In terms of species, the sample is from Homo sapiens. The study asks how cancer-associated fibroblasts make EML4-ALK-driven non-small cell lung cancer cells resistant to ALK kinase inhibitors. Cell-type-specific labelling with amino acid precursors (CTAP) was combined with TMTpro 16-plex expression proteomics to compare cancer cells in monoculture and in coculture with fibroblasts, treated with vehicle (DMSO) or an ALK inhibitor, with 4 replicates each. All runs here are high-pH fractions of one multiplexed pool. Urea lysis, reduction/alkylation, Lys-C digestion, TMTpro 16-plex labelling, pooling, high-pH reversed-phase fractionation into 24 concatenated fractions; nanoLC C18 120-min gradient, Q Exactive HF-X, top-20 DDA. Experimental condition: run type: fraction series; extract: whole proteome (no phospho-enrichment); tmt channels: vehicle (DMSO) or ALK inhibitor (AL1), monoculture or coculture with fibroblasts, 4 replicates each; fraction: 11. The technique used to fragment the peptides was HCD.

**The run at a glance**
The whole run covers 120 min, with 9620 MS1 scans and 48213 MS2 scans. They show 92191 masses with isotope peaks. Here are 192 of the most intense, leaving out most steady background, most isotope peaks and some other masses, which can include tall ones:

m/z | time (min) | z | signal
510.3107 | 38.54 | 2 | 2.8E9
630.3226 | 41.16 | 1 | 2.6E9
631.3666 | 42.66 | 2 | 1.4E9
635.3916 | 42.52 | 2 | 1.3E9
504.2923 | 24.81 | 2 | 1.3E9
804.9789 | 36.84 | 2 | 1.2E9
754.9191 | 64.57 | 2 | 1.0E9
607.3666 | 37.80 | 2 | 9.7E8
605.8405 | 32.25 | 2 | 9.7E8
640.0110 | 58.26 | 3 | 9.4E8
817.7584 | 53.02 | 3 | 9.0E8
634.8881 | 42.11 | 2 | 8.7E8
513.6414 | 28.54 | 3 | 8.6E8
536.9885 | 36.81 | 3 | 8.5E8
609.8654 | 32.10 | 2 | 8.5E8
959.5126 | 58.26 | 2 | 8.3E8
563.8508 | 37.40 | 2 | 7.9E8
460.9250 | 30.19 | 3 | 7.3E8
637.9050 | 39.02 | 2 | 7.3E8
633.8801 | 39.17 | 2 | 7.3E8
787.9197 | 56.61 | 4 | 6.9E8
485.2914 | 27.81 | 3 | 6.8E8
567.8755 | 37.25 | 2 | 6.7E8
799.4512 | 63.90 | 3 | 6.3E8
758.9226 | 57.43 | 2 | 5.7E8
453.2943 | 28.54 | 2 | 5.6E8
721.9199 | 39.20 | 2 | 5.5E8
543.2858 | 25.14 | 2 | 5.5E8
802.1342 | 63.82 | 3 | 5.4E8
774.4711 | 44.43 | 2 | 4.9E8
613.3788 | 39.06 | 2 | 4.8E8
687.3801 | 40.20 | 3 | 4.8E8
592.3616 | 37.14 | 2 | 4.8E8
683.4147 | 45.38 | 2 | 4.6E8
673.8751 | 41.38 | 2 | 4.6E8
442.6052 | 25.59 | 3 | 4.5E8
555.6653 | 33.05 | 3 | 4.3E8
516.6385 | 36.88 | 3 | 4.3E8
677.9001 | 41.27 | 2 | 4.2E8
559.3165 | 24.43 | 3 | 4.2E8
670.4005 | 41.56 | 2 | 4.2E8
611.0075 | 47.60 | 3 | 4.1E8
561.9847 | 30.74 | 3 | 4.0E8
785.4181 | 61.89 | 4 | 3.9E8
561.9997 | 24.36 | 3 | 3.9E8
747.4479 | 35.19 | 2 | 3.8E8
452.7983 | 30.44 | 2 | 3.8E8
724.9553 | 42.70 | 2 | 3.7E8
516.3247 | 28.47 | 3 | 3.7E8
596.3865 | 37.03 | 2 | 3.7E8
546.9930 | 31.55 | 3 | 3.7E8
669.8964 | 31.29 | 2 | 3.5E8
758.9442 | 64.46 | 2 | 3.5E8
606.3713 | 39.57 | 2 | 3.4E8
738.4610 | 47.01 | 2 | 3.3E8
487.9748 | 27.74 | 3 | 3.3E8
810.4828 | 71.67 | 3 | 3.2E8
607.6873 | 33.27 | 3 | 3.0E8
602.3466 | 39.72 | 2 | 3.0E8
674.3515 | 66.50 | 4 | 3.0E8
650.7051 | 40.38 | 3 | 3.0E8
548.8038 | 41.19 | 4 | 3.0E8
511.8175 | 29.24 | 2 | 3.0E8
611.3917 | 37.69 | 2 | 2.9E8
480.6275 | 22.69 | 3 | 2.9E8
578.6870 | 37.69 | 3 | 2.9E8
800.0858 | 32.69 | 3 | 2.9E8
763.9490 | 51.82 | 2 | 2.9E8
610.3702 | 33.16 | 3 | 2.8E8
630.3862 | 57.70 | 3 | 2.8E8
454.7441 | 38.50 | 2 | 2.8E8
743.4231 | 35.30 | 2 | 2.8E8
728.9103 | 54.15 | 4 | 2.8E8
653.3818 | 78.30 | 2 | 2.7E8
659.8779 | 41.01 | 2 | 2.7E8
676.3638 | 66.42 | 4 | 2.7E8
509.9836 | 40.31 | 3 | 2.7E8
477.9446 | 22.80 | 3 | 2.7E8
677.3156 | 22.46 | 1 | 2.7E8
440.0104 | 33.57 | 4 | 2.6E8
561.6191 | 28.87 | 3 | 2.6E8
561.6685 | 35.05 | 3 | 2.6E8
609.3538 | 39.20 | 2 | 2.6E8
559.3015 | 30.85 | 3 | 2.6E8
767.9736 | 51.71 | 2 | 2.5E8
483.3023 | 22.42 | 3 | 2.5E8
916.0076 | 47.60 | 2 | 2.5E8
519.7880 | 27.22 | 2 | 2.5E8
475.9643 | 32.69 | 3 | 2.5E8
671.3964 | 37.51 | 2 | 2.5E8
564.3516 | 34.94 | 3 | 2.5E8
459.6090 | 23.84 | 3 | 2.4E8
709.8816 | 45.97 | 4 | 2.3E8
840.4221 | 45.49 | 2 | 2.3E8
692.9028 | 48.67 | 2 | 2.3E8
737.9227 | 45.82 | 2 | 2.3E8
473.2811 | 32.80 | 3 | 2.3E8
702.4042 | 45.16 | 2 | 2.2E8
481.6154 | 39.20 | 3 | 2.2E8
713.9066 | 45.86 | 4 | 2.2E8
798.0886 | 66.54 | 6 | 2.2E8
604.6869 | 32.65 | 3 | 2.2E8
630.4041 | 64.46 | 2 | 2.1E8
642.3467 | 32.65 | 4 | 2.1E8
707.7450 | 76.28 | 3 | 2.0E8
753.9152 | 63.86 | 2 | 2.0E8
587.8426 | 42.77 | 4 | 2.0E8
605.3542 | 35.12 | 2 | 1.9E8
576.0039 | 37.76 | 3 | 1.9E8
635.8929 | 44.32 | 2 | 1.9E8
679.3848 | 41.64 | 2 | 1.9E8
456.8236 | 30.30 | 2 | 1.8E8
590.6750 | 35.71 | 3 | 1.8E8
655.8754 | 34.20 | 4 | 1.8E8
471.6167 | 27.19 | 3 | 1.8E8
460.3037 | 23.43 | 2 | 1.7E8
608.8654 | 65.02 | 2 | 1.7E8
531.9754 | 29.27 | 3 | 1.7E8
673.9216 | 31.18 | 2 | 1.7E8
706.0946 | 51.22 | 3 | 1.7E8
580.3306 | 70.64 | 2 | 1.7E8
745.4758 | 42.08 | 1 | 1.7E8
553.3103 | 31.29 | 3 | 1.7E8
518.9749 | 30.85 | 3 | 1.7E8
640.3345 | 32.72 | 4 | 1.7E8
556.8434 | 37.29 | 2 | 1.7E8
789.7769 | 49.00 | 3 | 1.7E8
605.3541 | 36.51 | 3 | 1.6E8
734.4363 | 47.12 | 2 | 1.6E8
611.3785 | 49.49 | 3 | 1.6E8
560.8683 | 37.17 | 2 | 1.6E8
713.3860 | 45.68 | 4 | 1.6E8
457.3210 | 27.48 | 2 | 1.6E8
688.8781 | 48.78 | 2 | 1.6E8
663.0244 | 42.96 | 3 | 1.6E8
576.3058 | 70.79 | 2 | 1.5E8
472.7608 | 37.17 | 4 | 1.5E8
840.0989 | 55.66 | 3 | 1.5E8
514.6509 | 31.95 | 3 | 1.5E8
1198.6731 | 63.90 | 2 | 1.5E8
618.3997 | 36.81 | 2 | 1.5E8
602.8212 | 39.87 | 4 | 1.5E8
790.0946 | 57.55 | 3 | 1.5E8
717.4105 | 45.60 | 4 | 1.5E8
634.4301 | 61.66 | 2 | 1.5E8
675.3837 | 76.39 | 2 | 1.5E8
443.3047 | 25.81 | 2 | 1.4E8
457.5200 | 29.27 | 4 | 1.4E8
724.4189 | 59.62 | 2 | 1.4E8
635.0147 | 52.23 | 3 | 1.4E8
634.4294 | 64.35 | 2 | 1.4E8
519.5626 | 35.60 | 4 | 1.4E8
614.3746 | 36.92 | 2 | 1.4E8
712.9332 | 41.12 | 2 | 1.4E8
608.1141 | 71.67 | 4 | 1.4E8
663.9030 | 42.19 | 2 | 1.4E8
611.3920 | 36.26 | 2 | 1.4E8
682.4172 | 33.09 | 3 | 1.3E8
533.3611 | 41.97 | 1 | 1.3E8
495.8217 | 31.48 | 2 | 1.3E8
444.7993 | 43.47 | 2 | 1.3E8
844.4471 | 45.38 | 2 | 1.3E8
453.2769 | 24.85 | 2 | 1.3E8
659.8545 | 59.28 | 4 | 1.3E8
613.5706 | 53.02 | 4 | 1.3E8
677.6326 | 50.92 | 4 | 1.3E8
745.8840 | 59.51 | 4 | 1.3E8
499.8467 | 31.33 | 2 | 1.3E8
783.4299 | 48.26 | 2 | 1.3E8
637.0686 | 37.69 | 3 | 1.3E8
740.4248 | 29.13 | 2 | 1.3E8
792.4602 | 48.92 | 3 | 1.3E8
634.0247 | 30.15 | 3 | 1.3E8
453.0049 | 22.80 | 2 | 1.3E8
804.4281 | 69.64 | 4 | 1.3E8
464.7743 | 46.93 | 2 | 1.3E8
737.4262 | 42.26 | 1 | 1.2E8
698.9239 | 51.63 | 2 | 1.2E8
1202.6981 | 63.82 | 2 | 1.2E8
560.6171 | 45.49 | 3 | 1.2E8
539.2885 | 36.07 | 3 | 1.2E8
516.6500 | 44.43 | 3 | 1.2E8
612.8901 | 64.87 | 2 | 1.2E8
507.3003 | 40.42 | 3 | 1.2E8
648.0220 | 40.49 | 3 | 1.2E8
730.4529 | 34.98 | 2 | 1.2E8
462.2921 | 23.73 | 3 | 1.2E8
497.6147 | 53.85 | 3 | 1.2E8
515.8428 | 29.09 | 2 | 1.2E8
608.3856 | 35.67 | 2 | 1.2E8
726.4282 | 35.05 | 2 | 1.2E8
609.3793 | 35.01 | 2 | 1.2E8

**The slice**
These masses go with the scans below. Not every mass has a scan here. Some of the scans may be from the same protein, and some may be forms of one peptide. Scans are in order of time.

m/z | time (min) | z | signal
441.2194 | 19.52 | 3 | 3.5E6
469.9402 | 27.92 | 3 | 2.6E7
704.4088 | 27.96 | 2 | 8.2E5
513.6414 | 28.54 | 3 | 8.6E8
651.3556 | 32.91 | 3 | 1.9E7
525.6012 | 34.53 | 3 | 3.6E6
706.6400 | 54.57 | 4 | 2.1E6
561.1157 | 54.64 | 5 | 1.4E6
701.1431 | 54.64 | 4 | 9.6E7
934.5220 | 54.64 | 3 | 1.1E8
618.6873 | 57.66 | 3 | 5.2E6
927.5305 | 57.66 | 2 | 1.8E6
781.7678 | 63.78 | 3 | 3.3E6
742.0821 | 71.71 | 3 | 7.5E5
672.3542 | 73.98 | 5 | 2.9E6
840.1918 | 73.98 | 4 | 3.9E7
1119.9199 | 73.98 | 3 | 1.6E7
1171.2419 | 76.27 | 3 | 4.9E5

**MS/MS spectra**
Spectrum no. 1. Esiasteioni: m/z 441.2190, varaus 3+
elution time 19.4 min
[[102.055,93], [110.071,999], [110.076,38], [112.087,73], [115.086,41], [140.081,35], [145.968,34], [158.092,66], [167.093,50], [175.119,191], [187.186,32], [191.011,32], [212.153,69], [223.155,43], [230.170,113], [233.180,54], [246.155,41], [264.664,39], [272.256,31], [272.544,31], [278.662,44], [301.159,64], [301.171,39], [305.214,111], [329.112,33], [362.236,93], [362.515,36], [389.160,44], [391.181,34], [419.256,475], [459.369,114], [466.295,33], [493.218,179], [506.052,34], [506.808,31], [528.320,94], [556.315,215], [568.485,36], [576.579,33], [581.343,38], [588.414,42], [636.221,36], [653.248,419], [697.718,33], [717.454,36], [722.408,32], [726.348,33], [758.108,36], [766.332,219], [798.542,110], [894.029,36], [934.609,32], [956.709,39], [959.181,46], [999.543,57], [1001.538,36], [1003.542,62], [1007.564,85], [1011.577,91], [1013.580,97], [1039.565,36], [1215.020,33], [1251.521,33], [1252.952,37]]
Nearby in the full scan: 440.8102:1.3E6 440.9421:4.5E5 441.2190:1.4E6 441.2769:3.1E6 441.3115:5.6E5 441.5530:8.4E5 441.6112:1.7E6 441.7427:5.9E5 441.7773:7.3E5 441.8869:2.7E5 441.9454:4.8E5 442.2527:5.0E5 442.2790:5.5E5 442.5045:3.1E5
Assignment: (tmtpro)-GGHLC(cam)SC(cam)AR (prob. 99%)
Annotation:
[[102.055,93] "?", [110.071,999] "imm(H)", [110.076,38] "?", [112.087,73] "imm(R-NH3)", [115.086,41] "?", [140.081,35] "?", [145.968,34] "?", [158.092,66] "y1-NH3", [167.093,50] "?", [175.119,191] "y1", [187.186,32] "?", [191.011,32] "?", [212.153,69] "?", [223.155,43] "?", [230.170,113] "?", [233.180,54] "?", [246.155,41] "y2", [264.664,39] "?", [272.256,31] "?", [272.544,31] "?", [278.662,44] "b3²⁺", [301.159,64] "?", [301.171,39] "?", [305.214,111] "tag ion", [329.112,33] "?", [362.236,93] "b1", [362.515,36] "?", [389.160,44] "y3-NH3", [391.181,34] "?", [419.256,475] "b2", [459.369,114] "?", [466.295,33] "?", [493.218,179] "y4", [506.052,34] "?", [506.808,31] "?", [528.320,94] "a3", [556.315,215] "b3", [568.485,36] "?", [576.579,33] "?", [581.343,38] "?", [588.414,42] "?", [636.221,36] "y5-NH3", [653.248,419] "y5", [697.718,33] "?", [717.454,36] "?", [722.408,32] "?", [726.348,33] "?", [758.108,36] "?", [766.332,219] "y6", [798.542,110] "?", [894.029,36] "?", [934.609,32] "?", [956.709,39] "?", [959.181,46] "?", [999.543,57] "?", [1001.538,36] "?", [1003.542,62] "?", [1007.564,85] "?", [1011.577,91] "?", [1013.580,97] "?", [1039.565,36] "?", [1215.020,33] "?", [1251.521,33] "?", [1252.952,37] "?"]

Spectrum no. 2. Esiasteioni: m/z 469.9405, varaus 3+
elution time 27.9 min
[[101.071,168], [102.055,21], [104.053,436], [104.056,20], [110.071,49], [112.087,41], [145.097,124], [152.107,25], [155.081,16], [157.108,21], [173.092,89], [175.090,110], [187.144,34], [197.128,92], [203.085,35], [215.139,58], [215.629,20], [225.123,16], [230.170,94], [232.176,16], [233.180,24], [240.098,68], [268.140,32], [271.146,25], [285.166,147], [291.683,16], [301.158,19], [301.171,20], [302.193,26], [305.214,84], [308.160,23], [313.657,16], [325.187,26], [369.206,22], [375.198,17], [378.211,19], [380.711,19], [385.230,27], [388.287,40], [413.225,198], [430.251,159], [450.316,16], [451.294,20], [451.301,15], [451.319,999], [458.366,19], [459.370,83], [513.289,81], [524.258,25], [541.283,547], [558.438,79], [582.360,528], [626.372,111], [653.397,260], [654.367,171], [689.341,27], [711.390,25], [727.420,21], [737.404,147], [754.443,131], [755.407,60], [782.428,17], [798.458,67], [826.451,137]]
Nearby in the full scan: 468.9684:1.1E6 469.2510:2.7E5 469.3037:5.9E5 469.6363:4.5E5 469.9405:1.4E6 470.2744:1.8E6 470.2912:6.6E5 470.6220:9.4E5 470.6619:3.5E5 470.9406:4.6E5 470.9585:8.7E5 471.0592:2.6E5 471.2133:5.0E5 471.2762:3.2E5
Assignment: RQQQLTAMK(tmtpro) (prob. 99%)
Annotation:
[[101.071,168] "imm(Q)", [102.055,21] "?", [104.053,436] "imm(M)", [104.056,20] "?", [110.071,49] "?", [112.087,41] "imm(R-NH3)", [145.097,124] "internal-TA-CO", [152.107,25] "?", [155.081,16] "internal-TA-H2O", [157.108,21] "?", [173.092,89] "internal-TA", [175.090,110] "internal-AM-CO", [187.144,34] "internal-LT-CO", [197.128,92] "internal-LT-H2O", [203.085,35] "internal-AM", [215.139,58] "internal-LT", [215.629,20] "?", [225.123,16] "?", [230.170,94] "?", [232.176,16] "?", [233.180,24] "?", [240.098,68] "?", [268.140,32] "b2-NH3", [271.146,25] "b4²⁺", [285.166,147] "b2", [291.683,16] "y2²⁺", [301.158,19] "?", [301.171,20] "?", [302.193,26] "?", [305.214,84] "tag ion", [308.160,23] "?", [313.657,16] "?", [325.187,26] "?", [369.206,22] "b6-H2O²⁺", [375.198,17] "?", [378.211,19] "b6²⁺", [380.711,19] "?", [385.230,27] "a3", [388.287,40] "?", [413.225,198] "b3", [430.251,159] "?", [450.316,16] "?", [451.294,20] "?", [451.301,15] "?", [451.319,999] "y1", [458.366,19] "?", [459.370,83] "?", [513.289,81] "a4", [524.258,25] "b4-NH3", [541.283,547] "b4", [558.438,79] "?", [582.360,528] "y2", [626.372,111] "a5", [653.397,260] "y3", [654.367,171] "b5", [689.341,27] "?", [711.390,25] "?", [727.420,21] "a6", [737.404,147] "b6-H2O", [754.443,131] "y4", [755.407,60] "b6", [782.428,17] "?", [798.458,67] "a7", [826.451,137] "b7"]

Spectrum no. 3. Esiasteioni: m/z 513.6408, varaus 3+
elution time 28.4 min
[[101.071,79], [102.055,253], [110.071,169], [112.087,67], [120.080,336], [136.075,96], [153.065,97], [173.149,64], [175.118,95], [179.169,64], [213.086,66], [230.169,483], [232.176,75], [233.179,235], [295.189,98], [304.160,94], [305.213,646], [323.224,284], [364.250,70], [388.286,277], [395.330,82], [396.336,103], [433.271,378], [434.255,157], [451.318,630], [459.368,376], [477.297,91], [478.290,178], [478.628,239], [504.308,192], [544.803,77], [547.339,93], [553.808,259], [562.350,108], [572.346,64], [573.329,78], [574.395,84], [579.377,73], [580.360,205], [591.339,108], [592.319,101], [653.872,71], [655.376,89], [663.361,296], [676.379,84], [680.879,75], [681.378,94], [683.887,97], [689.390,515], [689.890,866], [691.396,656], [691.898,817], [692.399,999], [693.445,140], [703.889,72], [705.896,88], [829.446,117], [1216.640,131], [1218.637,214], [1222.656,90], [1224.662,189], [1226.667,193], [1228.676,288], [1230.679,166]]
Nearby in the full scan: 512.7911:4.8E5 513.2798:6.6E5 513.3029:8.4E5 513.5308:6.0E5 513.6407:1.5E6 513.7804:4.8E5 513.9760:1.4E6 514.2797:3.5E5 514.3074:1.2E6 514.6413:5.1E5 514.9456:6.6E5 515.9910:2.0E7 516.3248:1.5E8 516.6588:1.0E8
Assignment: (tmtpro)-QRQELEK(tmtpro) (prob. 80%)
Annotation:
[[101.071,79] "imm(Q)", [102.055,253] "imm(E)", [110.071,169] "?", [112.087,67] "imm(R-NH3)", [120.080,336] "?", [136.075,96] "?", [153.065,97] "?", [173.149,64] "?", [175.118,95] "?", [179.169,64] "?", [213.086,66] "?", [230.169,483] "?", [232.176,75] "?", [233.179,235] "?", [295.189,98] "b2²⁺", [304.160,94] "?", [305.213,646] "tag ion", [323.224,284] "?", [364.250,70] "?", [388.286,277] "?", [395.330,82] "?", [396.336,103] "?", [433.271,378] "b1", [434.255,157] "?", [451.318,630] "y1", [459.368,376] "?", [477.297,91] "?", [478.290,178] "?", [478.628,239] "?", [504.308,192] "?", [544.803,77] "b6²⁺", [547.339,93] "?", [553.808,259] "?", [562.350,108] "y2-H2O", [572.346,64] "b2-NH3", [573.329,78] "?", [574.395,84] "?", [579.377,73] "?", [580.360,205] "y2", [591.339,108] "?", [592.319,101] "?", [653.872,71] "?", [655.376,89] "?", [663.361,296] "?", [676.379,84] "?", [680.879,75] "?", [681.378,94] "?", [683.887,97] "?", [689.390,515] "?", [689.890,866] "?", [691.396,656] "?", [691.898,817] "?", [692.399,999] "?", [693.445,140] "y3", [703.889,72] "?", [705.896,88] "?", [829.446,117] "b4-NH3", [1216.640,131] "?", [1218.637,214] "?", [1222.656,90] "?", [1224.662,189] "?", [1226.667,193] "?", [1228.676,288] "?", [1230.679,166] "?"]

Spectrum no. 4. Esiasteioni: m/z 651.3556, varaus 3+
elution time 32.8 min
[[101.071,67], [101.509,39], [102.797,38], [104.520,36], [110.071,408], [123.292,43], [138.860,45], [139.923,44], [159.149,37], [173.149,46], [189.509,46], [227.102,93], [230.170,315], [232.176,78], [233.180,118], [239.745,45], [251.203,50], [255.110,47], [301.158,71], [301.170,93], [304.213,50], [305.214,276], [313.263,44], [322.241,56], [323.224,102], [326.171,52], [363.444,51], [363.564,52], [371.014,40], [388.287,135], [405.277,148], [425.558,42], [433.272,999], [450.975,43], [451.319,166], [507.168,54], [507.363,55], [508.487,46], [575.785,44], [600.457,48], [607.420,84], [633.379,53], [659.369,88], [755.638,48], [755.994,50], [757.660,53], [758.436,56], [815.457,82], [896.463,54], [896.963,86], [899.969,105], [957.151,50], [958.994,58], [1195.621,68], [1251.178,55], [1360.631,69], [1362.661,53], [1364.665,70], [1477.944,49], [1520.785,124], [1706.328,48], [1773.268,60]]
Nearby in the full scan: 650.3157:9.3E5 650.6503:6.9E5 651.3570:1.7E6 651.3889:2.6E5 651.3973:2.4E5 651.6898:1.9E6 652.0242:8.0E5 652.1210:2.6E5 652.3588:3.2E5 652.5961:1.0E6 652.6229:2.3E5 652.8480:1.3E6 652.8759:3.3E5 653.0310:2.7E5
Assignment: (tmtpro)-QPEVTNPC(cam)DRK(tmtpro) (prob. 98%)
Annotation:
[[101.071,67] "imm(Q)", [101.509,39] "?", [102.797,38] "?", [104.520,36] "?", [110.071,408] "?", [123.292,43] "?", [138.860,45] "?", [139.923,44] "?", [159.149,37] "?", [173.149,46] "?", [189.509,46] "?", [227.102,93] "?", [230.170,315] "?", [232.176,78] "?", [233.180,118] "?", [239.745,45] "?", [251.203,50] "?", [255.110,47] "?", [301.158,71] "?", [301.170,93] "?", [304.213,50] "y2²⁺", [305.214,276] "tag ion", [313.263,44] "?", [322.241,56] "?", [323.224,102] "?", [326.171,52] "internal-PEV", [363.444,51] "?", [363.564,52] "?", [371.014,40] "?", [388.287,135] "?", [405.277,148] "a1", [425.558,42] "?", [433.272,999] "b1", [450.975,43] "?", [451.319,166] "y1", [507.168,54] "?", [507.363,55] "?", [508.487,46] "?", [575.785,44] "?", [600.457,48] "?", [607.420,84] "y2", [633.379,53] "?", [659.369,88] "b3", [755.638,48] "?", [755.994,50] "?", [757.660,53] "?", [758.436,56] "b4", [815.457,82] "?", [896.463,54] "?", [896.963,86] "?", [899.969,105] "?", [957.151,50] "?", [958.994,58] "?", [1195.621,68] "?", [1251.178,55] "?", [1360.631,69] "?", [1362.661,53] "?", [1364.665,70] "?", [1477.944,49] "?", [1520.785,124] "?", [1706.328,48] "?", [1773.268,60] "?"]

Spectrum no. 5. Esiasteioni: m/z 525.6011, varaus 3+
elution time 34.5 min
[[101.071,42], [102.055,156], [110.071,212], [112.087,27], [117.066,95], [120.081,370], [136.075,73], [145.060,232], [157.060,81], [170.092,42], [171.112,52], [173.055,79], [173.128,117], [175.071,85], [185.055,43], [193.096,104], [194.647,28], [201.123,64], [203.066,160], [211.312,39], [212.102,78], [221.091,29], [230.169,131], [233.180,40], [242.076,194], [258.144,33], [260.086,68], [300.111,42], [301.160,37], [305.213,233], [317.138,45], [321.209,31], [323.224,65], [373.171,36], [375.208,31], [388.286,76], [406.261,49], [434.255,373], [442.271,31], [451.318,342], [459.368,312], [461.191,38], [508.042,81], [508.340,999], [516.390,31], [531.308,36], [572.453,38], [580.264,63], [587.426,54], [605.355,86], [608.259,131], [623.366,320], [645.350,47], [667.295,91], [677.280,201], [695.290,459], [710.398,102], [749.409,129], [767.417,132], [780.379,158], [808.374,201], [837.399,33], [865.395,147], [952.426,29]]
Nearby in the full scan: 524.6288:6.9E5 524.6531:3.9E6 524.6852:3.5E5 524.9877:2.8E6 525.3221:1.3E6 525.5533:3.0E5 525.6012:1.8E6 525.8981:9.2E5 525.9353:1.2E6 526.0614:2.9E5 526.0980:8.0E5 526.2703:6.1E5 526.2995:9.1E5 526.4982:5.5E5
Assignment: C(cam)RSGFSLGSDGK(tmtpro) (prob. 99%)
Annotation:
[[101.071,42] "?", [102.055,156] "?", [110.071,212] "?", [112.087,27] "imm(R-NH3)", [117.066,95] "internal-SG-CO", [120.081,370] "imm(F)", [136.075,73] "?", [145.060,232] "internal-SG", [157.060,81] "?", [170.092,42] "?", [171.112,52] "internal-LG", [173.055,79] "internal-DG", [173.128,117] "internal-SL-CO", [175.071,85] "internal-SD-CO", [185.055,43] "internal-SD-H2O", [193.096,104] "?", [194.647,28] "?", [201.123,64] "internal-SL", [203.066,160] "internal-SD", [211.312,39] "?", [212.102,78] "?", [221.091,29] "?", [230.169,131] "?", [233.180,40] "?", [242.076,194] "internal-GSD-H2O", [258.144,33] "internal-SLG", [260.086,68] "internal-GSD", [300.111,42] "b2-NH3", [301.160,37] "internal-RSG", [305.213,233] "tag ion", [317.138,45] "b2", [321.209,31] "?", [323.224,65] "?", [373.171,36] "internal-LGSD", [375.208,31] "y5-H2O²⁺", [388.286,76] "?", [406.261,49] "?", [434.255,373] "?", [442.271,31] "?", [451.318,342] "y1", [459.368,312] "?", [461.191,38] "b4", [508.042,81] "?", [508.340,999] "y2", [516.390,31] "?", [531.308,36] "?", [572.453,38] "?", [580.264,63] "a5", [587.426,54] "?", [605.355,86] "y3-H2O", [608.259,131] "b5", [623.366,320] "y3", [645.350,47] "?", [667.295,91] "a6", [677.280,201] "b6-H2O", [695.290,459] "b6", [710.398,102] "y4", [749.409,129] "y5-H2O", [767.417,132] "y5", [780.379,158] "a7", [808.374,201] "b7", [837.399,33] "a8", [865.395,147] "b8", [952.426,29] "b9"]

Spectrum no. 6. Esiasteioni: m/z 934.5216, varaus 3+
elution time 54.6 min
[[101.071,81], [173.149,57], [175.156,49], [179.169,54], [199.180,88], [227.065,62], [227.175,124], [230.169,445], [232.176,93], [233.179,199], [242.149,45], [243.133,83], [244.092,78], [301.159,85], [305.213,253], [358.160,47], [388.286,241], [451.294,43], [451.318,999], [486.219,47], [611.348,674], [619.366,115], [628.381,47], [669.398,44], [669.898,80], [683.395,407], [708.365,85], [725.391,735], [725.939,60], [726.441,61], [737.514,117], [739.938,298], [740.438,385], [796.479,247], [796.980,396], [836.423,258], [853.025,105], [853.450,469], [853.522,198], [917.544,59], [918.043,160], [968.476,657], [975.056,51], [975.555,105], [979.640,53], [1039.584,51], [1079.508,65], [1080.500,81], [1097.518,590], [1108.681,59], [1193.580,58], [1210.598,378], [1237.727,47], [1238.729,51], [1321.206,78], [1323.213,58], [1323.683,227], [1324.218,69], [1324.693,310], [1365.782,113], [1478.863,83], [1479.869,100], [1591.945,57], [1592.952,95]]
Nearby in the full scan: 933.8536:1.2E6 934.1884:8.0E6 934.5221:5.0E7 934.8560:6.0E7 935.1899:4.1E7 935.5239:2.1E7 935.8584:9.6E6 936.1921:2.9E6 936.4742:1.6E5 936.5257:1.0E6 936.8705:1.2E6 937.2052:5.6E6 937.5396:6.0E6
Assignment: (tmtpro)-K(tmtpro)LEEEQIILEDQNC(cam)K(tmtpro) (prob. 99%)
Annotation:
[[101.071,81] "imm(Q)", [173.149,57] "?", [175.156,49] "?", [179.169,54] "?", [199.180,88] "internal-II-CO", [227.065,62] "?", [227.175,124] "internal-II", [230.169,445] "?", [232.176,93] "?", [233.179,199] "?", [242.149,45] "internal-QI", [243.133,83] "internal-LE", [244.092,78] "internal-DQ", [301.159,85] "?", [305.213,253] "tag ion", [358.160,47] "internal-LED", [388.286,241] "?", [451.294,43] "?", [451.318,999] "y1", [486.219,47] "internal-LEDQ", [611.348,674] "y2", [619.366,115] "b5²⁺", [628.381,47] "?", [669.398,44] "?", [669.898,80] "?", [683.395,407] "b6²⁺", [708.365,85] "y3-NH3", [725.391,735] "y3", [725.939,60] "?", [726.441,61] "?", [737.514,117] "b1", [739.938,298] "b7²⁺", [740.438,385] "b7²⁺ M+1", [796.479,247] "b8²⁺", [796.980,396] "b8²⁺ M+1", [836.423,258] "y4-NH3", [853.025,105] "b9²⁺", [853.450,469] "y4", [853.522,198] "b9²⁺ M+1", [917.544,59] "b10²⁺", [918.043,160] "?", [968.476,657] "y5", [975.056,51] "b11²⁺", [975.555,105] "b11²⁺ M+1", [979.640,53] "b3", [1039.584,51] "?", [1079.508,65] "y6-H2O", [1080.500,81] "y6-NH3", [1097.518,590] "y6", [1108.681,59] "b4", [1193.580,58] "y7-NH3", [1210.598,378] "y7", [1237.727,47] "b5", [1238.729,51] "b5 M+1", [1321.206,78] "?", [1323.213,58] "?", [1323.683,227] "y8", [1324.218,69] "?", [1324.693,310] "y8 M+1", [1365.782,113] "b6", [1478.863,83] "b7", [1479.869,100] "b7 M+1", [1591.945,57] "b8", [1592.952,95] "b8 M+1"]

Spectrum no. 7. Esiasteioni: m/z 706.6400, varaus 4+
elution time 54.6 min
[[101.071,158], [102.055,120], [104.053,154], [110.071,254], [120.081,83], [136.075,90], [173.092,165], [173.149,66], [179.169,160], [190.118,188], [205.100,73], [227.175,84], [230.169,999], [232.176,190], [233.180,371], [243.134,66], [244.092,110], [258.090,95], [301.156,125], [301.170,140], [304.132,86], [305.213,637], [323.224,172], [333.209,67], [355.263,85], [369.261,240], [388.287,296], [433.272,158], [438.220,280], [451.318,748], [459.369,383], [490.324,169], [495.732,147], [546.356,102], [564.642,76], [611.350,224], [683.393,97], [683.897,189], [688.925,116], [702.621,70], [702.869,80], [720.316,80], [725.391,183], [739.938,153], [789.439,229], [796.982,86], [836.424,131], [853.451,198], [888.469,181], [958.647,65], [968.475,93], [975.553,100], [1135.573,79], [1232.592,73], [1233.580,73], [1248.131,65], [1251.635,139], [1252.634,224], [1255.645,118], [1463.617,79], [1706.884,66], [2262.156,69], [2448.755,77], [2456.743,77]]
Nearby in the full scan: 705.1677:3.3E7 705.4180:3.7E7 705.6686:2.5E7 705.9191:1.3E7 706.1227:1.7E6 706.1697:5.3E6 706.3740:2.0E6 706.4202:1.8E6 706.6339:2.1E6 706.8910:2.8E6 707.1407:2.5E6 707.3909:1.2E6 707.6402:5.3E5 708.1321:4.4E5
Compared with scan 6, the neutral mass is about 21.99 Da heavier. Shared peaks include that scan's b6²⁺, b7²⁺, y1, y2, y3 and y4. Shifted by that mass: scan 6's y7 to 1232.592.
Assignment: (tmtpro)-K(tmtpro)LEEEQIILEDQNC(cam)K(tmtpro) + a sodium ion in place of a proton (+21.982 Da) (site open) (prob. 90%)
Annotation:
[[101.071,158] "imm(Q)", [102.055,120] "imm(E)", [104.053,154] "?", [110.071,254] "?", [120.081,83] "?", [136.075,90] "?", [173.092,165] "?", [173.149,66] "?", [179.169,160] "?", [190.118,188] "?", [205.100,73] "?", [227.175,84] "?", [230.169,999] "?", [232.176,190] "?", [233.180,371] "?", [243.134,66] "?", [244.092,110] "?", [258.090,95] "?", [301.156,125] "?", [301.170,140] "?", [304.132,86] "?", [305.213,637] "tag ion", [323.224,172] "?", [333.209,67] "?", [355.263,85] "?", [369.261,240] "b1²⁺", [388.287,296] "?", [433.272,158] "?", [438.220,280] "?", [451.318,748] "y1", [459.369,383] "?", [490.324,169] "b3²⁺", [495.732,147] "y5²⁺", [546.356,102] "?", [564.642,76] "?", [611.350,224] "y2", [683.393,97] "b6²⁺", [683.897,189] "?", [688.925,116] "?", [702.621,70] "?", [702.869,80] "?", [720.316,80] "?", [725.391,183] "y3", [739.938,153] "b7²⁺", [789.439,229] "?", [796.982,86] "?", [836.424,131] "y4-NH3", [853.451,198] "y4", [888.469,181] "?", [958.647,65] "?", [968.475,93] "?", [975.553,100] "?", [1135.573,79] "?", [1232.592,73] "y7", [1233.580,73] "?", [1248.131,65] "?", [1251.635,139] "?", [1252.634,224] "?", [1255.645,118] "?", [1463.617,79] "?", [1706.884,66] "?", [2262.156,69] "?", [2448.755,77] "?", [2456.743,77] "?"]

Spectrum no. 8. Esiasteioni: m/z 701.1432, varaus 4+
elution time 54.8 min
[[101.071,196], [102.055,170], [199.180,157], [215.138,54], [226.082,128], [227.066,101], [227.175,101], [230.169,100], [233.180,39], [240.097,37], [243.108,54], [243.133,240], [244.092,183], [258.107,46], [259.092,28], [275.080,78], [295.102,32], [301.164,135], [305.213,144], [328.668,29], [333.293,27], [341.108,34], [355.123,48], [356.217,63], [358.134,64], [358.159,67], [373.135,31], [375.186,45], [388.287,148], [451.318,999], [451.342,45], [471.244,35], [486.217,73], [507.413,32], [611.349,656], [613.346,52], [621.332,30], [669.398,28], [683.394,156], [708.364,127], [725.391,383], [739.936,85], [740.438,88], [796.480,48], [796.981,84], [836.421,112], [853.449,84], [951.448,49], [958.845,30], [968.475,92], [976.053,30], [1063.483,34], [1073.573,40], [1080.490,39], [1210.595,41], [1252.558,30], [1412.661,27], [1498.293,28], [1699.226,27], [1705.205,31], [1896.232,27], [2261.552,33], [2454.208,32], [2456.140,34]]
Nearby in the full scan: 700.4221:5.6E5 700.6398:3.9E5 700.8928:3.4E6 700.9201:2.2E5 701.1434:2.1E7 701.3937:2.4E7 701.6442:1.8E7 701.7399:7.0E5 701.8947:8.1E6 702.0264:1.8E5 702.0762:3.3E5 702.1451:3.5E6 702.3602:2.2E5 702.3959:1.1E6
The same neutral mass as scan 6, at another charge and at about the same time. Recurring here: scan 6's b7²⁺, b8²⁺, y1, y2, y3, y4, y5 and y7.
Assignment: (tmtpro)-K(tmtpro)LEEEQIILEDQNC(cam)K(tmtpro) (prob. 99%)
Annotation:
[[101.071,196] "imm(Q)", [102.055,170] "imm(E)", [199.180,157] "internal-II-CO", [215.138,54] "internal-LE-CO", [226.082,128] "?", [227.066,101] "?", [227.175,101] "internal-II", [230.169,100] "?", [233.180,39] "?", [240.097,37] "internal-EQ-H2O", [243.108,54] "internal-QN", [243.133,240] "internal-LE", [244.092,183] "internal-DQ", [258.107,46] "internal-EQ", [259.092,28] "internal-EE", [275.080,78] "internal-NC(cam)", [295.102,32] "?", [301.164,135] "?", [305.213,144] "tag ion", [328.668,29] "?", [333.293,27] "?", [341.108,34] "?", [355.123,48] "internal-EDQ-H2O", [356.217,63] "internal-ILE", [358.134,64] "internal-DQN", [358.159,67] "internal-LED", [373.135,31] "internal-EDQ", [375.186,45] "?", [388.287,148] "?", [451.318,999] "y1", [451.342,45] "?", [471.244,35] "internal-ILED", [486.217,73] "internal-LEDQ", [507.413,32] "?", [611.349,656] "y2", [613.346,52] "?", [621.332,30] "?", [669.398,28] "?", [683.394,156] "b6²⁺", [708.364,127] "y3-NH3", [725.391,383] "y3", [739.936,85] "b7²⁺", [740.438,88] "b7²⁺ M+1", [796.480,48] "b8²⁺", [796.981,84] "b8²⁺ M+1", [836.421,112] "y4-NH3", [853.449,84] "y4", [951.448,49] "y5-NH3", [958.845,30] "?", [968.475,92] "y5", [976.053,30] "?", [1063.483,34] "?", [1073.573,40] "?", [1080.490,39] "y6-NH3", [1210.595,41] "y7", [1252.558,30] "?", [1412.661,27] "?", [1498.293,28] "?", [1699.226,27] "?", [1705.205,31] "?", [1896.232,27] "?", [2261.552,33] "?", [2454.208,32] "?", [2456.140,34] "?"]

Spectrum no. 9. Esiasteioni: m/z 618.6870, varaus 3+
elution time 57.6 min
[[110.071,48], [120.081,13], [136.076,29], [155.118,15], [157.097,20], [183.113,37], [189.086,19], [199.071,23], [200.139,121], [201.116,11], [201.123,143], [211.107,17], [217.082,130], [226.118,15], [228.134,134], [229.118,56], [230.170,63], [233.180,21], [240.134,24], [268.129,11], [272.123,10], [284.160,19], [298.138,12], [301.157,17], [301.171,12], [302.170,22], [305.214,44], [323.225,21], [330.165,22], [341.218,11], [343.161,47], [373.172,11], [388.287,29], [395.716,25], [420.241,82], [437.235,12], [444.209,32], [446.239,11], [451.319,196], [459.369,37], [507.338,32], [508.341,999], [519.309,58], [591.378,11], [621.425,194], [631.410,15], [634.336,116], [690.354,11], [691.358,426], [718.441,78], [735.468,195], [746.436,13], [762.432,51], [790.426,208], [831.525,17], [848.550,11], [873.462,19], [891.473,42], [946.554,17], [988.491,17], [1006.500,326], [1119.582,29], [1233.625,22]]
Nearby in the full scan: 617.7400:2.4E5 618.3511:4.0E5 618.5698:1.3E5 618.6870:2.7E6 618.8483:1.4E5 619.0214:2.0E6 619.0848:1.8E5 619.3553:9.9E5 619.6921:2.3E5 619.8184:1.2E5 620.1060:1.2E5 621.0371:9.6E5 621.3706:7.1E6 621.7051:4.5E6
Assignment: (tmtpro)-DVDGVTDINLGK(tmtpro) (prob. 99%)
Annotation:
[[110.071,48] "?", [120.081,13] "?", [136.076,29] "?", [155.118,15] "?", [157.097,20] "internal-GV", [183.113,37] "internal-VT-H2O", [189.086,19] "internal-TD-CO", [199.071,23] "internal-TD-H2O", [200.139,121] "internal-IN-CO", [201.116,11] "?", [201.123,143] "internal-VT", [211.107,17] "?", [217.082,130] "internal-TD", [226.118,15] "?", [228.134,134] "internal-IN", [229.118,56] "internal-DI", [230.170,63] "?", [233.180,21] "?", [240.134,24] "?", [268.129,11] "?", [272.123,10] "internal-VDG", [284.160,19] "?", [298.138,12] "?", [301.157,17] "?", [301.171,12] "?", [302.170,22] "?", [305.214,44] "tag ion", [323.225,21] "?", [330.165,22] "internal-TDI", [341.218,11] "internal-INL", [343.161,47] "internal-DIN", [373.172,11] "internal-DGVT", [388.287,29] "?", [395.716,25] "?", [420.241,82] "b1", [437.235,12] "?", [444.209,32] "internal-TDIN", [446.239,11] "?", [451.319,196] "y1", [459.369,37] "?", [507.338,32] "?", [508.341,999] "y2", [519.309,58] "b2", [591.378,11] "?", [621.425,194] "y3", [631.410,15] "?", [634.336,116] "b3", [690.354,11] "?", [691.358,426] "b4", [718.441,78] "y4-NH3", [735.468,195] "y4", [746.436,13] "?", [762.432,51] "a5", [790.426,208] "b5", [831.525,17] "y5-NH3", [848.550,11] "y5", [873.462,19] "b6-H2O", [891.473,42] "b6", [946.554,17] "y6-NH3", [988.491,17] "b7-H2O", [1006.500,326] "b7", [1119.582,29] "b8", [1233.625,22] "b9"]

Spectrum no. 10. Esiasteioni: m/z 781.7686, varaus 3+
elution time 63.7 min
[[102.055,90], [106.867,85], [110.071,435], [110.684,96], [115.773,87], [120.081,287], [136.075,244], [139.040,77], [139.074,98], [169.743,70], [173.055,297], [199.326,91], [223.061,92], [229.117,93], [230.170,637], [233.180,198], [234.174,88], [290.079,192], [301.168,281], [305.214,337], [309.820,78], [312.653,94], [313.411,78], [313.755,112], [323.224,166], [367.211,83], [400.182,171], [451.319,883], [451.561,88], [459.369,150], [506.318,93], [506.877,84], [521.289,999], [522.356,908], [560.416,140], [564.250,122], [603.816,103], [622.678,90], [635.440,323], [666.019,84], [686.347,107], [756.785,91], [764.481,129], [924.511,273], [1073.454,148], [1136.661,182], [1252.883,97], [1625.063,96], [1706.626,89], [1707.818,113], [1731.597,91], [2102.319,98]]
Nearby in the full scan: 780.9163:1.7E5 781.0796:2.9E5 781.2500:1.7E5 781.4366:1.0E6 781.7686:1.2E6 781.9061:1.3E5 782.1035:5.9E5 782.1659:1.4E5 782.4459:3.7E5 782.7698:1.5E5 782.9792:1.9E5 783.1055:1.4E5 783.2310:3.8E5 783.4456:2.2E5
Assignment: (tmtpro)-TDTRAEIDLVC(cam)ELAK(tmtpro) picked at isotope +1 (prob. 99%)
Annotation:
[[102.055,90] "imm(E)", [106.867,85] "?", [110.071,435] "?", [110.684,96] "?", [115.773,87] "?", [120.081,287] "?", [136.075,244] "?", [139.040,77] "?", [139.074,98] "?", [169.743,70] "?", [173.055,297] "?", [199.326,91] "?", [223.061,92] "?", [229.117,93] "?", [230.170,637] "?", [233.180,198] "?", [234.174,88] "?", [290.079,192] "?", [301.168,281] "?", [305.214,337] "tag ion", [309.820,78] "?", [312.653,94] "?", [313.411,78] "?", [313.755,112] "?", [323.224,166] "?", [367.211,83] "?", [400.182,171] "?", [451.319,883] "y1", [451.561,88] "?", [459.369,150] "?", [506.318,93] "?", [506.877,84] "?", [521.289,999] "b2", [522.356,908] "y2", [560.416,140] "?", [564.250,122] "?", [603.816,103] "b8²⁺", [622.678,90] "?", [635.440,323] "y3", [666.019,84] "?", [686.347,107] "?", [756.785,91] "?", [764.481,129] "y4", [924.511,273] "y5", [1073.454,148] "?", [1136.661,182] "y7", [1252.883,97] "?", [1625.063,96] "?", [1706.626,89] "?", [1707.818,113] "?", [1731.597,91] "?", [2102.319,98] "?"]

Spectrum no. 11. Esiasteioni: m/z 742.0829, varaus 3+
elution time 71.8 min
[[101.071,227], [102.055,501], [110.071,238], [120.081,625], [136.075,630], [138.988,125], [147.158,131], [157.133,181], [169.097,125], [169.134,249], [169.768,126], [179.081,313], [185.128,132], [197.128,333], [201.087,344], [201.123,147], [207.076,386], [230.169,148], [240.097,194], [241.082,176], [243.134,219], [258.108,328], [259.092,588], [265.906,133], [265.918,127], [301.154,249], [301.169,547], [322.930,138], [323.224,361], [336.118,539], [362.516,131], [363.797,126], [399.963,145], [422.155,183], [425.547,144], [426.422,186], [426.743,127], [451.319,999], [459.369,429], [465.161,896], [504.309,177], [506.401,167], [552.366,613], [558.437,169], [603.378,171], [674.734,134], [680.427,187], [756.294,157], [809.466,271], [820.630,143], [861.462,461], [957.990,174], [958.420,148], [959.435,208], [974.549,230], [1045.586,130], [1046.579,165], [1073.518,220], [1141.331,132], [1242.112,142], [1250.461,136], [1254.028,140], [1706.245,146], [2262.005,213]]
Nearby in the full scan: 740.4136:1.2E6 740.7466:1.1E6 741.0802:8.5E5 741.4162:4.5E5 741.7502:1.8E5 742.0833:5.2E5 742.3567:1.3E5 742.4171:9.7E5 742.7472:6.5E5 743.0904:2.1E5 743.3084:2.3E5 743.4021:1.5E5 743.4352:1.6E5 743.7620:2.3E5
Assignment: (tmtpro)-QAVEELAEQLEQTK(tmtpro) (prob. 99%)
Annotation:
[[101.071,227] "imm(Q)", [102.055,501] "imm(E)", [110.071,238] "?", [120.081,625] "?", [136.075,630] "?", [138.988,125] "?", [147.158,131] "?", [157.133,181] "?", [169.097,125] "?", [169.134,249] "?", [169.768,126] "?", [179.081,313] "?", [185.128,132] "?", [197.128,333] "?", [201.087,344] "?", [201.123,147] "?", [207.076,386] "?", [230.169,148] "?", [240.097,194] "?", [241.082,176] "?", [243.134,219] "?", [258.108,328] "?", [259.092,588] "?", [265.906,133] "?", [265.918,127] "?", [301.154,249] "?", [301.169,547] "?", [322.930,138] "?", [323.224,361] "?", [336.118,539] "?", [362.516,131] "?", [363.797,126] "?", [399.963,145] "?", [422.155,183] "?", [425.547,144] "?", [426.422,186] "?", [426.743,127] "?", [451.319,999] "y1", [459.369,429] "?", [465.161,896] "?", [504.309,177] "b2", [506.401,167] "?", [552.366,613] "y2", [558.437,169] "?", [603.378,171] "b3", [674.734,134] "?", [680.427,187] "y3", [756.294,157] "?", [809.466,271] "y4", [820.630,143] "?", [861.462,461] "b5", [957.990,174] "?", [958.420,148] "?", [959.435,208] "?", [974.549,230] "b6", [1045.586,130] "b7", [1046.579,165] "?", [1073.518,220] "?", [1141.331,132] "?", [1242.112,142] "?", [1250.461,136] "?", [1254.028,140] "?", [1706.245,146] "?", [2262.005,213] "?"]

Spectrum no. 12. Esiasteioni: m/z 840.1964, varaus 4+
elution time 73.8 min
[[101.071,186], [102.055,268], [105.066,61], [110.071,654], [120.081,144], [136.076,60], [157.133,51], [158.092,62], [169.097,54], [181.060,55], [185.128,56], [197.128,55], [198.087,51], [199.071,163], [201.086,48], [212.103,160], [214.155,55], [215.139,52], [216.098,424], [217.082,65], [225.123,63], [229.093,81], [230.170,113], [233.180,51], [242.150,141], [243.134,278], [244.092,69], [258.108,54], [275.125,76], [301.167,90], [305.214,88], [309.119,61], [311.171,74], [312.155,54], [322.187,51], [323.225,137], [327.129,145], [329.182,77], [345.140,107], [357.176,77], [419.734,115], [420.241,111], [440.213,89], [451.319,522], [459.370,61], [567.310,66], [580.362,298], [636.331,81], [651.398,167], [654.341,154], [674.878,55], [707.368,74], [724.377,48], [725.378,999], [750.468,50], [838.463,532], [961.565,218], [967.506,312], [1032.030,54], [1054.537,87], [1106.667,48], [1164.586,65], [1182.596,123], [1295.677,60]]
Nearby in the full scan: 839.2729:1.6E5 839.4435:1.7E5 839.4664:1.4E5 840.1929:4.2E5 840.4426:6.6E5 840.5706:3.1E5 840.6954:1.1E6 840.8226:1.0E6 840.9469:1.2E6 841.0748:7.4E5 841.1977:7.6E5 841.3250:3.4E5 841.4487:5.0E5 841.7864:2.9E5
Assignment: (tmtpro)-DFSALESQLQDTQELLQEENRQK(tmtpro) (prob. 90%)
Annotation:
[[101.071,186] "imm(Q)", [102.055,268] "imm(E)", [105.066,61] "?", [110.071,654] "?", [120.081,144] "imm(F)", [136.076,60] "?", [157.133,51] "?", [158.092,62] "?", [169.097,54] "?", [181.060,55] "?", [185.128,56] "?", [197.128,55] "?", [198.087,51] "?", [199.071,163] "?", [201.086,48] "?", [212.103,160] "?", [214.155,55] "?", [215.139,52] "?", [216.098,424] "?", [217.082,65] "?", [225.123,63] "?", [229.093,81] "?", [230.170,113] "?", [233.180,51] "?", [242.150,141] "?", [243.134,278] "?", [244.092,69] "?", [258.108,54] "?", [275.125,76] "?", [301.167,90] "?", [305.214,88] "tag ion", [309.119,61] "?", [311.171,74] "internal-SQL-H2O", [312.155,54] "?", [322.187,51] "?", [323.225,137] "?", [327.129,145] "internal-ESQ-H2O", [329.182,77] "internal-SQL", [345.140,107] "internal-ESQ", [357.176,77] "internal-LQD", [419.734,115] "?", [420.241,111] "b1", [440.213,89] "?", [451.319,522] "y1", [459.370,61] "?", [567.310,66] "b2", [580.362,298] "?", [636.331,81] "b3-H2O", [651.398,167] "?", [654.341,154] "b3", [674.878,55] "y8²⁺", [707.368,74] "b4-H2O", [724.377,48] "?", [725.378,999] "b4", [750.468,50] "?", [838.463,532] "b5", [961.565,218] "?", [967.506,312] "b6", [1032.030,54] "y14²⁺", [1054.537,87] "b7", [1106.667,48] "?", [1164.586,65] "b8-H2O", [1182.596,123] "b8", [1295.677,60] "b9"]

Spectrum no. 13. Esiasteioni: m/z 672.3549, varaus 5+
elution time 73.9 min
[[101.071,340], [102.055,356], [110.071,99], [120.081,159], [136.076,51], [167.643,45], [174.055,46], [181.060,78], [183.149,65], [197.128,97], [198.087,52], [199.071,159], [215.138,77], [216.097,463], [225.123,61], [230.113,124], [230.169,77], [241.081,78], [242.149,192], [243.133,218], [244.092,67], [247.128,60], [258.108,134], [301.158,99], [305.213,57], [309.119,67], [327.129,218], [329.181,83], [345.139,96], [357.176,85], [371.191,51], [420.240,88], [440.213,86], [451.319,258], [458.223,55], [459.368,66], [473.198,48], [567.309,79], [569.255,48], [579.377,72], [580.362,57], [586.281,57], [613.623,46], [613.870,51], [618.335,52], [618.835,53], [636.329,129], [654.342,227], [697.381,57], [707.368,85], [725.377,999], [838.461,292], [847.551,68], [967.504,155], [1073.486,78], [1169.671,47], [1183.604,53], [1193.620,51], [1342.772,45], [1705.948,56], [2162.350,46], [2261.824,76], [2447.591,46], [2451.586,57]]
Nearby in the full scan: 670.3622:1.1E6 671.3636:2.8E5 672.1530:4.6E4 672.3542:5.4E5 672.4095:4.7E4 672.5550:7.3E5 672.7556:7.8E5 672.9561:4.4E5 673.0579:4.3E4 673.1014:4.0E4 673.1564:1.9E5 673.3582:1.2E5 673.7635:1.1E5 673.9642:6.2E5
The same neutral mass as scan 12, in a different charge state and at about the same time. Shared peaks include scan 12's b1, b2, b3, b4, b5, b6 and y1.
Assignment: (tmtpro)-DFSALESQLQDTQELLQEENRQK(tmtpro) (prob. 90%)
Annotation:
[[101.071,340] "imm(Q)", [102.055,356] "imm(E)", [110.071,99] "?", [120.081,159] "imm(F)", [136.076,51] "?", [167.643,45] "?", [174.055,46] "?", [181.060,78] "?", [183.149,65] "?", [197.128,97] "?", [198.087,52] "?", [199.071,159] "?", [215.138,77] "?", [216.097,463] "?", [225.123,61] "?", [230.113,124] "?", [230.169,77] "?", [241.081,78] "?", [242.149,192] "?", [243.133,218] "?", [244.092,67] "?", [247.128,60] "?", [258.108,134] "?", [301.158,99] "?", [305.213,57] "tag ion", [309.119,67] "?", [327.129,218] "internal-ESQ-H2O", [329.181,83] "internal-SQL", [345.139,96] "internal-ESQ", [357.176,85] "internal-LQD", [371.191,51] "internal-QEL", [420.240,88] "b1", [440.213,86] "?", [451.319,258] "y1", [458.223,55] "internal-LESQ", [459.368,66] "?", [473.198,48] "internal-QDTQ", [567.309,79] "b2", [569.255,48] "?", [579.377,72] "y2", [580.362,57] "?", [586.281,57] "?", [613.623,46] "?", [613.870,51] "?", [618.335,52] "y7²⁺", [618.835,53] "y7²⁺ M+1", [636.329,129] "b3-H2O", [654.342,227] "b3", [697.381,57] "a4", [707.368,85] "b4-H2O", [725.377,999] "b4", [838.461,292] "b5", [847.551,68] "?", [967.504,155] "b6", [1073.486,78] "?", [1169.671,47] "?", [1183.604,53] "?", [1193.620,51] "?", [1342.772,45] "?", [1705.948,56] "?", [2162.350,46] "?", [2261.824,76] "?", [2447.591,46] "?", [2451.586,57] "?"]

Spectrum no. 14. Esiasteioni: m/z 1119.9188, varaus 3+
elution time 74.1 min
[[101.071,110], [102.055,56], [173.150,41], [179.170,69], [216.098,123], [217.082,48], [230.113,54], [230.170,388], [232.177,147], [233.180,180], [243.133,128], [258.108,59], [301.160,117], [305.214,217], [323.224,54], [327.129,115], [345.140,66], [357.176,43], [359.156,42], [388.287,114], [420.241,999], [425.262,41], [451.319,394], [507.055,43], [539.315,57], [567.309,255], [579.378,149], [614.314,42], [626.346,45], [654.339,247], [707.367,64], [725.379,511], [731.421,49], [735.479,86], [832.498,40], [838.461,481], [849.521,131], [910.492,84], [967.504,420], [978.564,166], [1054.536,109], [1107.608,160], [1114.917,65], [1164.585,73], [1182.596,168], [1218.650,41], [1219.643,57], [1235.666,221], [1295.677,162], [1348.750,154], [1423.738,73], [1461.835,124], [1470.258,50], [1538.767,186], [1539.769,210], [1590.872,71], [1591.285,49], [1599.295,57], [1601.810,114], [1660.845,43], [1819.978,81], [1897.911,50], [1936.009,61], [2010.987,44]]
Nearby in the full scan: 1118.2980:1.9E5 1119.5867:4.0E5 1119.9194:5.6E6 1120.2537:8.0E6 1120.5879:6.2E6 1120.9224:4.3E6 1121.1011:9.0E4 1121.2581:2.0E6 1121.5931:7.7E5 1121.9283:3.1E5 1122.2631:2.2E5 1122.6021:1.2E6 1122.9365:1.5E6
The same neutral mass as scan 13, in a different charge state and at about the same time. Recurring here: that scan's b1, b2, b3, b4, b5, b6, y1 and y2.
Assignment: (tmtpro)-DFSALESQLQDTQELLQEENRQK(tmtpro) (prob. 99%)
Annotation:
[[101.071,110] "imm(Q)", [102.055,56] "imm(E)", [173.150,41] "?", [179.170,69] "?", [216.098,123] "internal-SQ", [217.082,48] "internal-ES", [230.113,54] "internal-TQ", [230.170,388] "?", [232.177,147] "?", [233.180,180] "?", [243.133,128] "internal-LE", [258.108,59] "internal-QE", [301.160,117] "?", [305.214,217] "tag ion", [323.224,54] "?", [327.129,115] "internal-ESQ-H2O", [345.140,66] "internal-ESQ", [357.176,43] "internal-LQD", [359.156,42] "internal-TQE", [388.287,114] "?", [420.241,999] "b1", [425.262,41] "y4²⁺", [451.319,394] "y1", [507.055,43] "?", [539.315,57] "a2", [567.309,255] "b2", [579.378,149] "y2", [614.314,42] "?", [626.346,45] "a3", [654.339,247] "b3", [707.367,64] "b4-H2O", [725.379,511] "b4", [731.421,49] "y9²⁺", [735.479,86] "y3", [832.498,40] "y4-NH3", [838.461,481] "b5", [849.521,131] "y4", [910.492,84] "y12²⁺", [967.504,420] "b6", [978.564,166] "y5", [1054.536,109] "b7", [1107.608,160] "y6", [1114.917,65] "?", [1164.585,73] "b8-H2O", [1182.596,168] "b8", [1218.650,41] "?", [1219.643,57] "?", [1235.666,221] "y7", [1295.677,162] "b9", [1348.750,154] "y8", [1423.738,73] "b10", [1461.835,124] "y9", [1470.258,50] "?", [1538.767,186] "b11", [1539.769,210] "b11 M+1", [1590.872,71] "y10", [1591.285,49] "?", [1599.295,57] "?", [1601.810,114] "?", [1660.845,43] "?", [1819.978,81] "y12", [1897.911,50] "?", [1936.009,61] "?", [2010.987,44] "?"]

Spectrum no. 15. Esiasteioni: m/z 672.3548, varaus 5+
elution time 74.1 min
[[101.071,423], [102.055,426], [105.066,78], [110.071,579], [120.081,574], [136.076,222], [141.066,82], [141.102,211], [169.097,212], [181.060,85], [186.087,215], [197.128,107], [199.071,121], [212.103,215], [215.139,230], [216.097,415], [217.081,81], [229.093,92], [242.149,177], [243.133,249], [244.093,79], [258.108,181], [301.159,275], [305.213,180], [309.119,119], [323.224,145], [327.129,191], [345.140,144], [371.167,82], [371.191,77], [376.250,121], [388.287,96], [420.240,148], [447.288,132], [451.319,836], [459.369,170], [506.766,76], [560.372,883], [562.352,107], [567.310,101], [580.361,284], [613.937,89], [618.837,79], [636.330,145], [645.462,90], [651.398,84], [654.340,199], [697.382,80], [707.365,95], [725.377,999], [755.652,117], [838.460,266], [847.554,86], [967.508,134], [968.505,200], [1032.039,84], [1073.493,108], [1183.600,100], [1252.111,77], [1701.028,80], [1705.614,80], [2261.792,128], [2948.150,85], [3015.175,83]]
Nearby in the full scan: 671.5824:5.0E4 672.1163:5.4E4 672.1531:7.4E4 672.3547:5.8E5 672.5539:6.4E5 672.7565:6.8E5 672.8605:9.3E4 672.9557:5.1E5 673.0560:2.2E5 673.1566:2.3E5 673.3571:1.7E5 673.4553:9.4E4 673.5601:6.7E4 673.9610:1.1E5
Same precursor as scan 13 and at about the same time. The peaks in common include scan 13's b1, b2, b3, b4, b5, b6 and y1.
Assignment: (tmtpro)-DFSALESQLQDTQELLQEENRQK(tmtpro) (prob. 90%)
Annotation:
[[101.071,423] "imm(Q)", [102.055,426] "imm(E)", [105.066,78] "?", [110.071,579] "?", [120.081,574] "imm(F)", [136.076,222] "?", [141.066,82] "?", [141.102,211] "?", [169.097,212] "?", [181.060,85] "?", [186.087,215] "?", [197.128,107] "?", [199.071,121] "?", [212.103,215] "?", [215.139,230] "?", [216.097,415] "?", [217.081,81] "?", [229.093,92] "?", [242.149,177] "?", [243.133,249] "?", [244.093,79] "?", [258.108,181] "?", [301.159,275] "?", [305.213,180] "tag ion", [309.119,119] "?", [323.224,145] "?", [327.129,191] "internal-ESQ-H2O", [345.140,144] "internal-ESQ", [371.167,82] "?", [371.191,77] "internal-QEL", [376.250,121] "?", [388.287,96] "?", [420.240,148] "b1", [447.288,132] "?", [451.319,836] "y1", [459.369,170] "?", [506.766,76] "?", [560.372,883] "?", [562.352,107] "y2-NH3", [567.310,101] "b2", [580.361,284] "?", [613.937,89] "?", [618.837,79] "?", [636.330,145] "b3-H2O", [645.462,90] "?", [651.398,84] "?", [654.340,199] "b3", [697.382,80] "a4", [707.365,95] "b4-H2O", [725.377,999] "b4", [755.652,117] "?", [838.460,266] "b5", [847.554,86] "?", [967.508,134] "b6", [968.505,200] "?", [1032.039,84] "y14²⁺", [1073.493,108] "?", [1183.600,100] "?", [1252.111,77] "?", [1701.028,80] "?", [1705.614,80] "?", [2261.792,128] "?", [2948.150,85] "?", [3015.175,83] "?"]

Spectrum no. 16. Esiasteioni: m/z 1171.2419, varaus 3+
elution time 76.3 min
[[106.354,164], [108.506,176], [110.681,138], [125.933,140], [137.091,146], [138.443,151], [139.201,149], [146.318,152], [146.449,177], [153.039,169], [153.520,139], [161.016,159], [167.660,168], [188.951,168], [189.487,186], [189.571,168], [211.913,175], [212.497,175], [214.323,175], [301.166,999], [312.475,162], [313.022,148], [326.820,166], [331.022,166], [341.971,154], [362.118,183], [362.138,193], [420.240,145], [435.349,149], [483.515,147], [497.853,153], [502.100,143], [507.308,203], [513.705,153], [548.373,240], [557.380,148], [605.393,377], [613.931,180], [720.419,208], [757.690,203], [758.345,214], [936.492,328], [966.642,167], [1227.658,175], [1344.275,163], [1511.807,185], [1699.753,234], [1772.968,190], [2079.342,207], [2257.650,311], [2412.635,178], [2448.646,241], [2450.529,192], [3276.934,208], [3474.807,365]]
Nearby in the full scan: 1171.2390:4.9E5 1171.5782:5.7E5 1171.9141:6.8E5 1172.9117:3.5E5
Assignment: (tmtpro)-DGIHNVEGVAVDWMGDNLYWTDDGPK(tmtpro) (prob. 60%)
Annotation:
[[106.354,164] "?", [108.506,176] "?", [110.681,138] "?", [125.933,140] "?", [137.091,146] "?", [138.443,151] "?", [139.201,149] "?", [146.318,152] "?", [146.449,177] "?", [153.039,169] "?", [153.520,139] "?", [161.016,159] "?", [167.660,168] "?", [188.951,168] "?", [189.487,186] "?", [189.571,168] "?", [211.913,175] "?", [212.497,175] "?", [214.323,175] "?", [301.166,999] "?", [312.475,162] "?", [313.022,148] "?", [326.820,166] "?", [331.022,166] "?", [341.971,154] "?", [362.118,183] "?", [362.138,193] "?", [420.240,145] "b1", [435.349,149] "?", [483.515,147] "?", [497.853,153] "?", [502.100,143] "?", [507.308,203] "?", [513.705,153] "?", [548.373,240] "y2", [557.380,148] "?", [605.393,377] "y3", [613.931,180] "?", [720.419,208] "y4", [757.690,203] "?", [758.345,214] "?", [936.492,328] "y6", [966.642,167] "?", [1227.658,175] "?", [1344.275,163] "?", [1511.807,185] "?", [1699.753,234] "?", [1772.968,190] "?", [2079.342,207] "?", [2257.650,311] "?", [2412.635,178] "?", [2448.646,241] "?", [2450.529,192] "?", [3276.934,208] "?", [3474.807,365] "?"]

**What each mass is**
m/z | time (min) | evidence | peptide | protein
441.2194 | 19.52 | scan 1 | (tmtpro)-GGHLC(cam)SC(cam)AR | LRP1
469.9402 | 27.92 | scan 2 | RQQQLTAMK(tmtpro) | MYH9 (or a close relative)
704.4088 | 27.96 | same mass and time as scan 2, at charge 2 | RQQQLTAMK(tmtpro) | MYH9 (or a close relative)
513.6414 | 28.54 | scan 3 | (tmtpro)-QRQELEK(tmtpro) (uncertain) | MYH9, if the peptide is right
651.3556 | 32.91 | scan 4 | (tmtpro)-QPEVTNPC(cam)DRK(tmtpro) | LRP1
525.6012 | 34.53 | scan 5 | C(cam)RSGFSLGSDGK(tmtpro) | LRP1
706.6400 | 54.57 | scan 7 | (tmtpro)-K(tmtpro)LEEEQIILEDQNC(cam)K(tmtpro) with a sodium ion in place of a proton (+21.982 Da) (unlocalised) | MYH9
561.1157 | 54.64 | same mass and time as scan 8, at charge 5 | (tmtpro)-K(tmtpro)LEEEQIILEDQNC(cam)K(tmtpro) | MYH9
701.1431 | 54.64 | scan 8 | (tmtpro)-K(tmtpro)LEEEQIILEDQNC(cam)K(tmtpro) | MYH9
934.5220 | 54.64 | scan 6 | (tmtpro)-K(tmtpro)LEEEQIILEDQNC(cam)K(tmtpro) | MYH9
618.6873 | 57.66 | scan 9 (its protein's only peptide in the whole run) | (tmtpro)-DVDGVTDINLGK(tmtpro) | MTHFD1L (rests on one peptide)
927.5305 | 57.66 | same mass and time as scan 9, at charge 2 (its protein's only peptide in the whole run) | (tmtpro)-DVDGVTDINLGK(tmtpro) | MTHFD1L (rests on one peptide)
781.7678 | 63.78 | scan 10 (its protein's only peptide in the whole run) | (tmtpro)-TDTRAEIDLVC(cam)ELAK(tmtpro) picked at isotope +1 | MTHFD1L (rests on one peptide)
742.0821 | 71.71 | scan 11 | (tmtpro)-QAVEELAEQLEQTK(tmtpro) | MYH9
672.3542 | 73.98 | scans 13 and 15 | (tmtpro)-DFSALESQLQDTQELLQEENRQK(tmtpro) | MYH9
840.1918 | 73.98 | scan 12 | (tmtpro)-DFSALESQLQDTQELLQEENRQK(tmtpro) | MYH9
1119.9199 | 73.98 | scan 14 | (tmtpro)-DFSALESQLQDTQELLQEENRQK(tmtpro) | MYH9
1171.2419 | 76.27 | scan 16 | (tmtpro)-DGIHNVEGVAVDWMGDNLYWTDDGPK(tmtpro) (uncertain) | LRP1, if the peptide is right

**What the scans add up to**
- Scans 1, 4 and 5: 3 peptides of Prolow-density lipoprotein receptor-related protein 1 (LRP1, Q07954). These scans cover residues 506-517, 3843-3851 and 4144-4154 of its 4544 residues. Scan 16 may belong here too.
- Scans 2, 6, 7, 8, 11, 12, 13, 14 and 15: 4 peptides of Myosin-9 (MYH9, P35579). These scans cover residues 802-810, 975-989, 1196-1209 and 1302-1324 of its 1960 residues. 1 of the peptides could also come from a close relative. Scan 3 may belong here too.
- Scans 9 and 10: 2 peptides of Monofunctional C1-tetrahydrofolate synthase, mitochondrial (MTHFD1L, Q6UB35). These scans cover residues 178-189 and 804-818 of its 978 residues.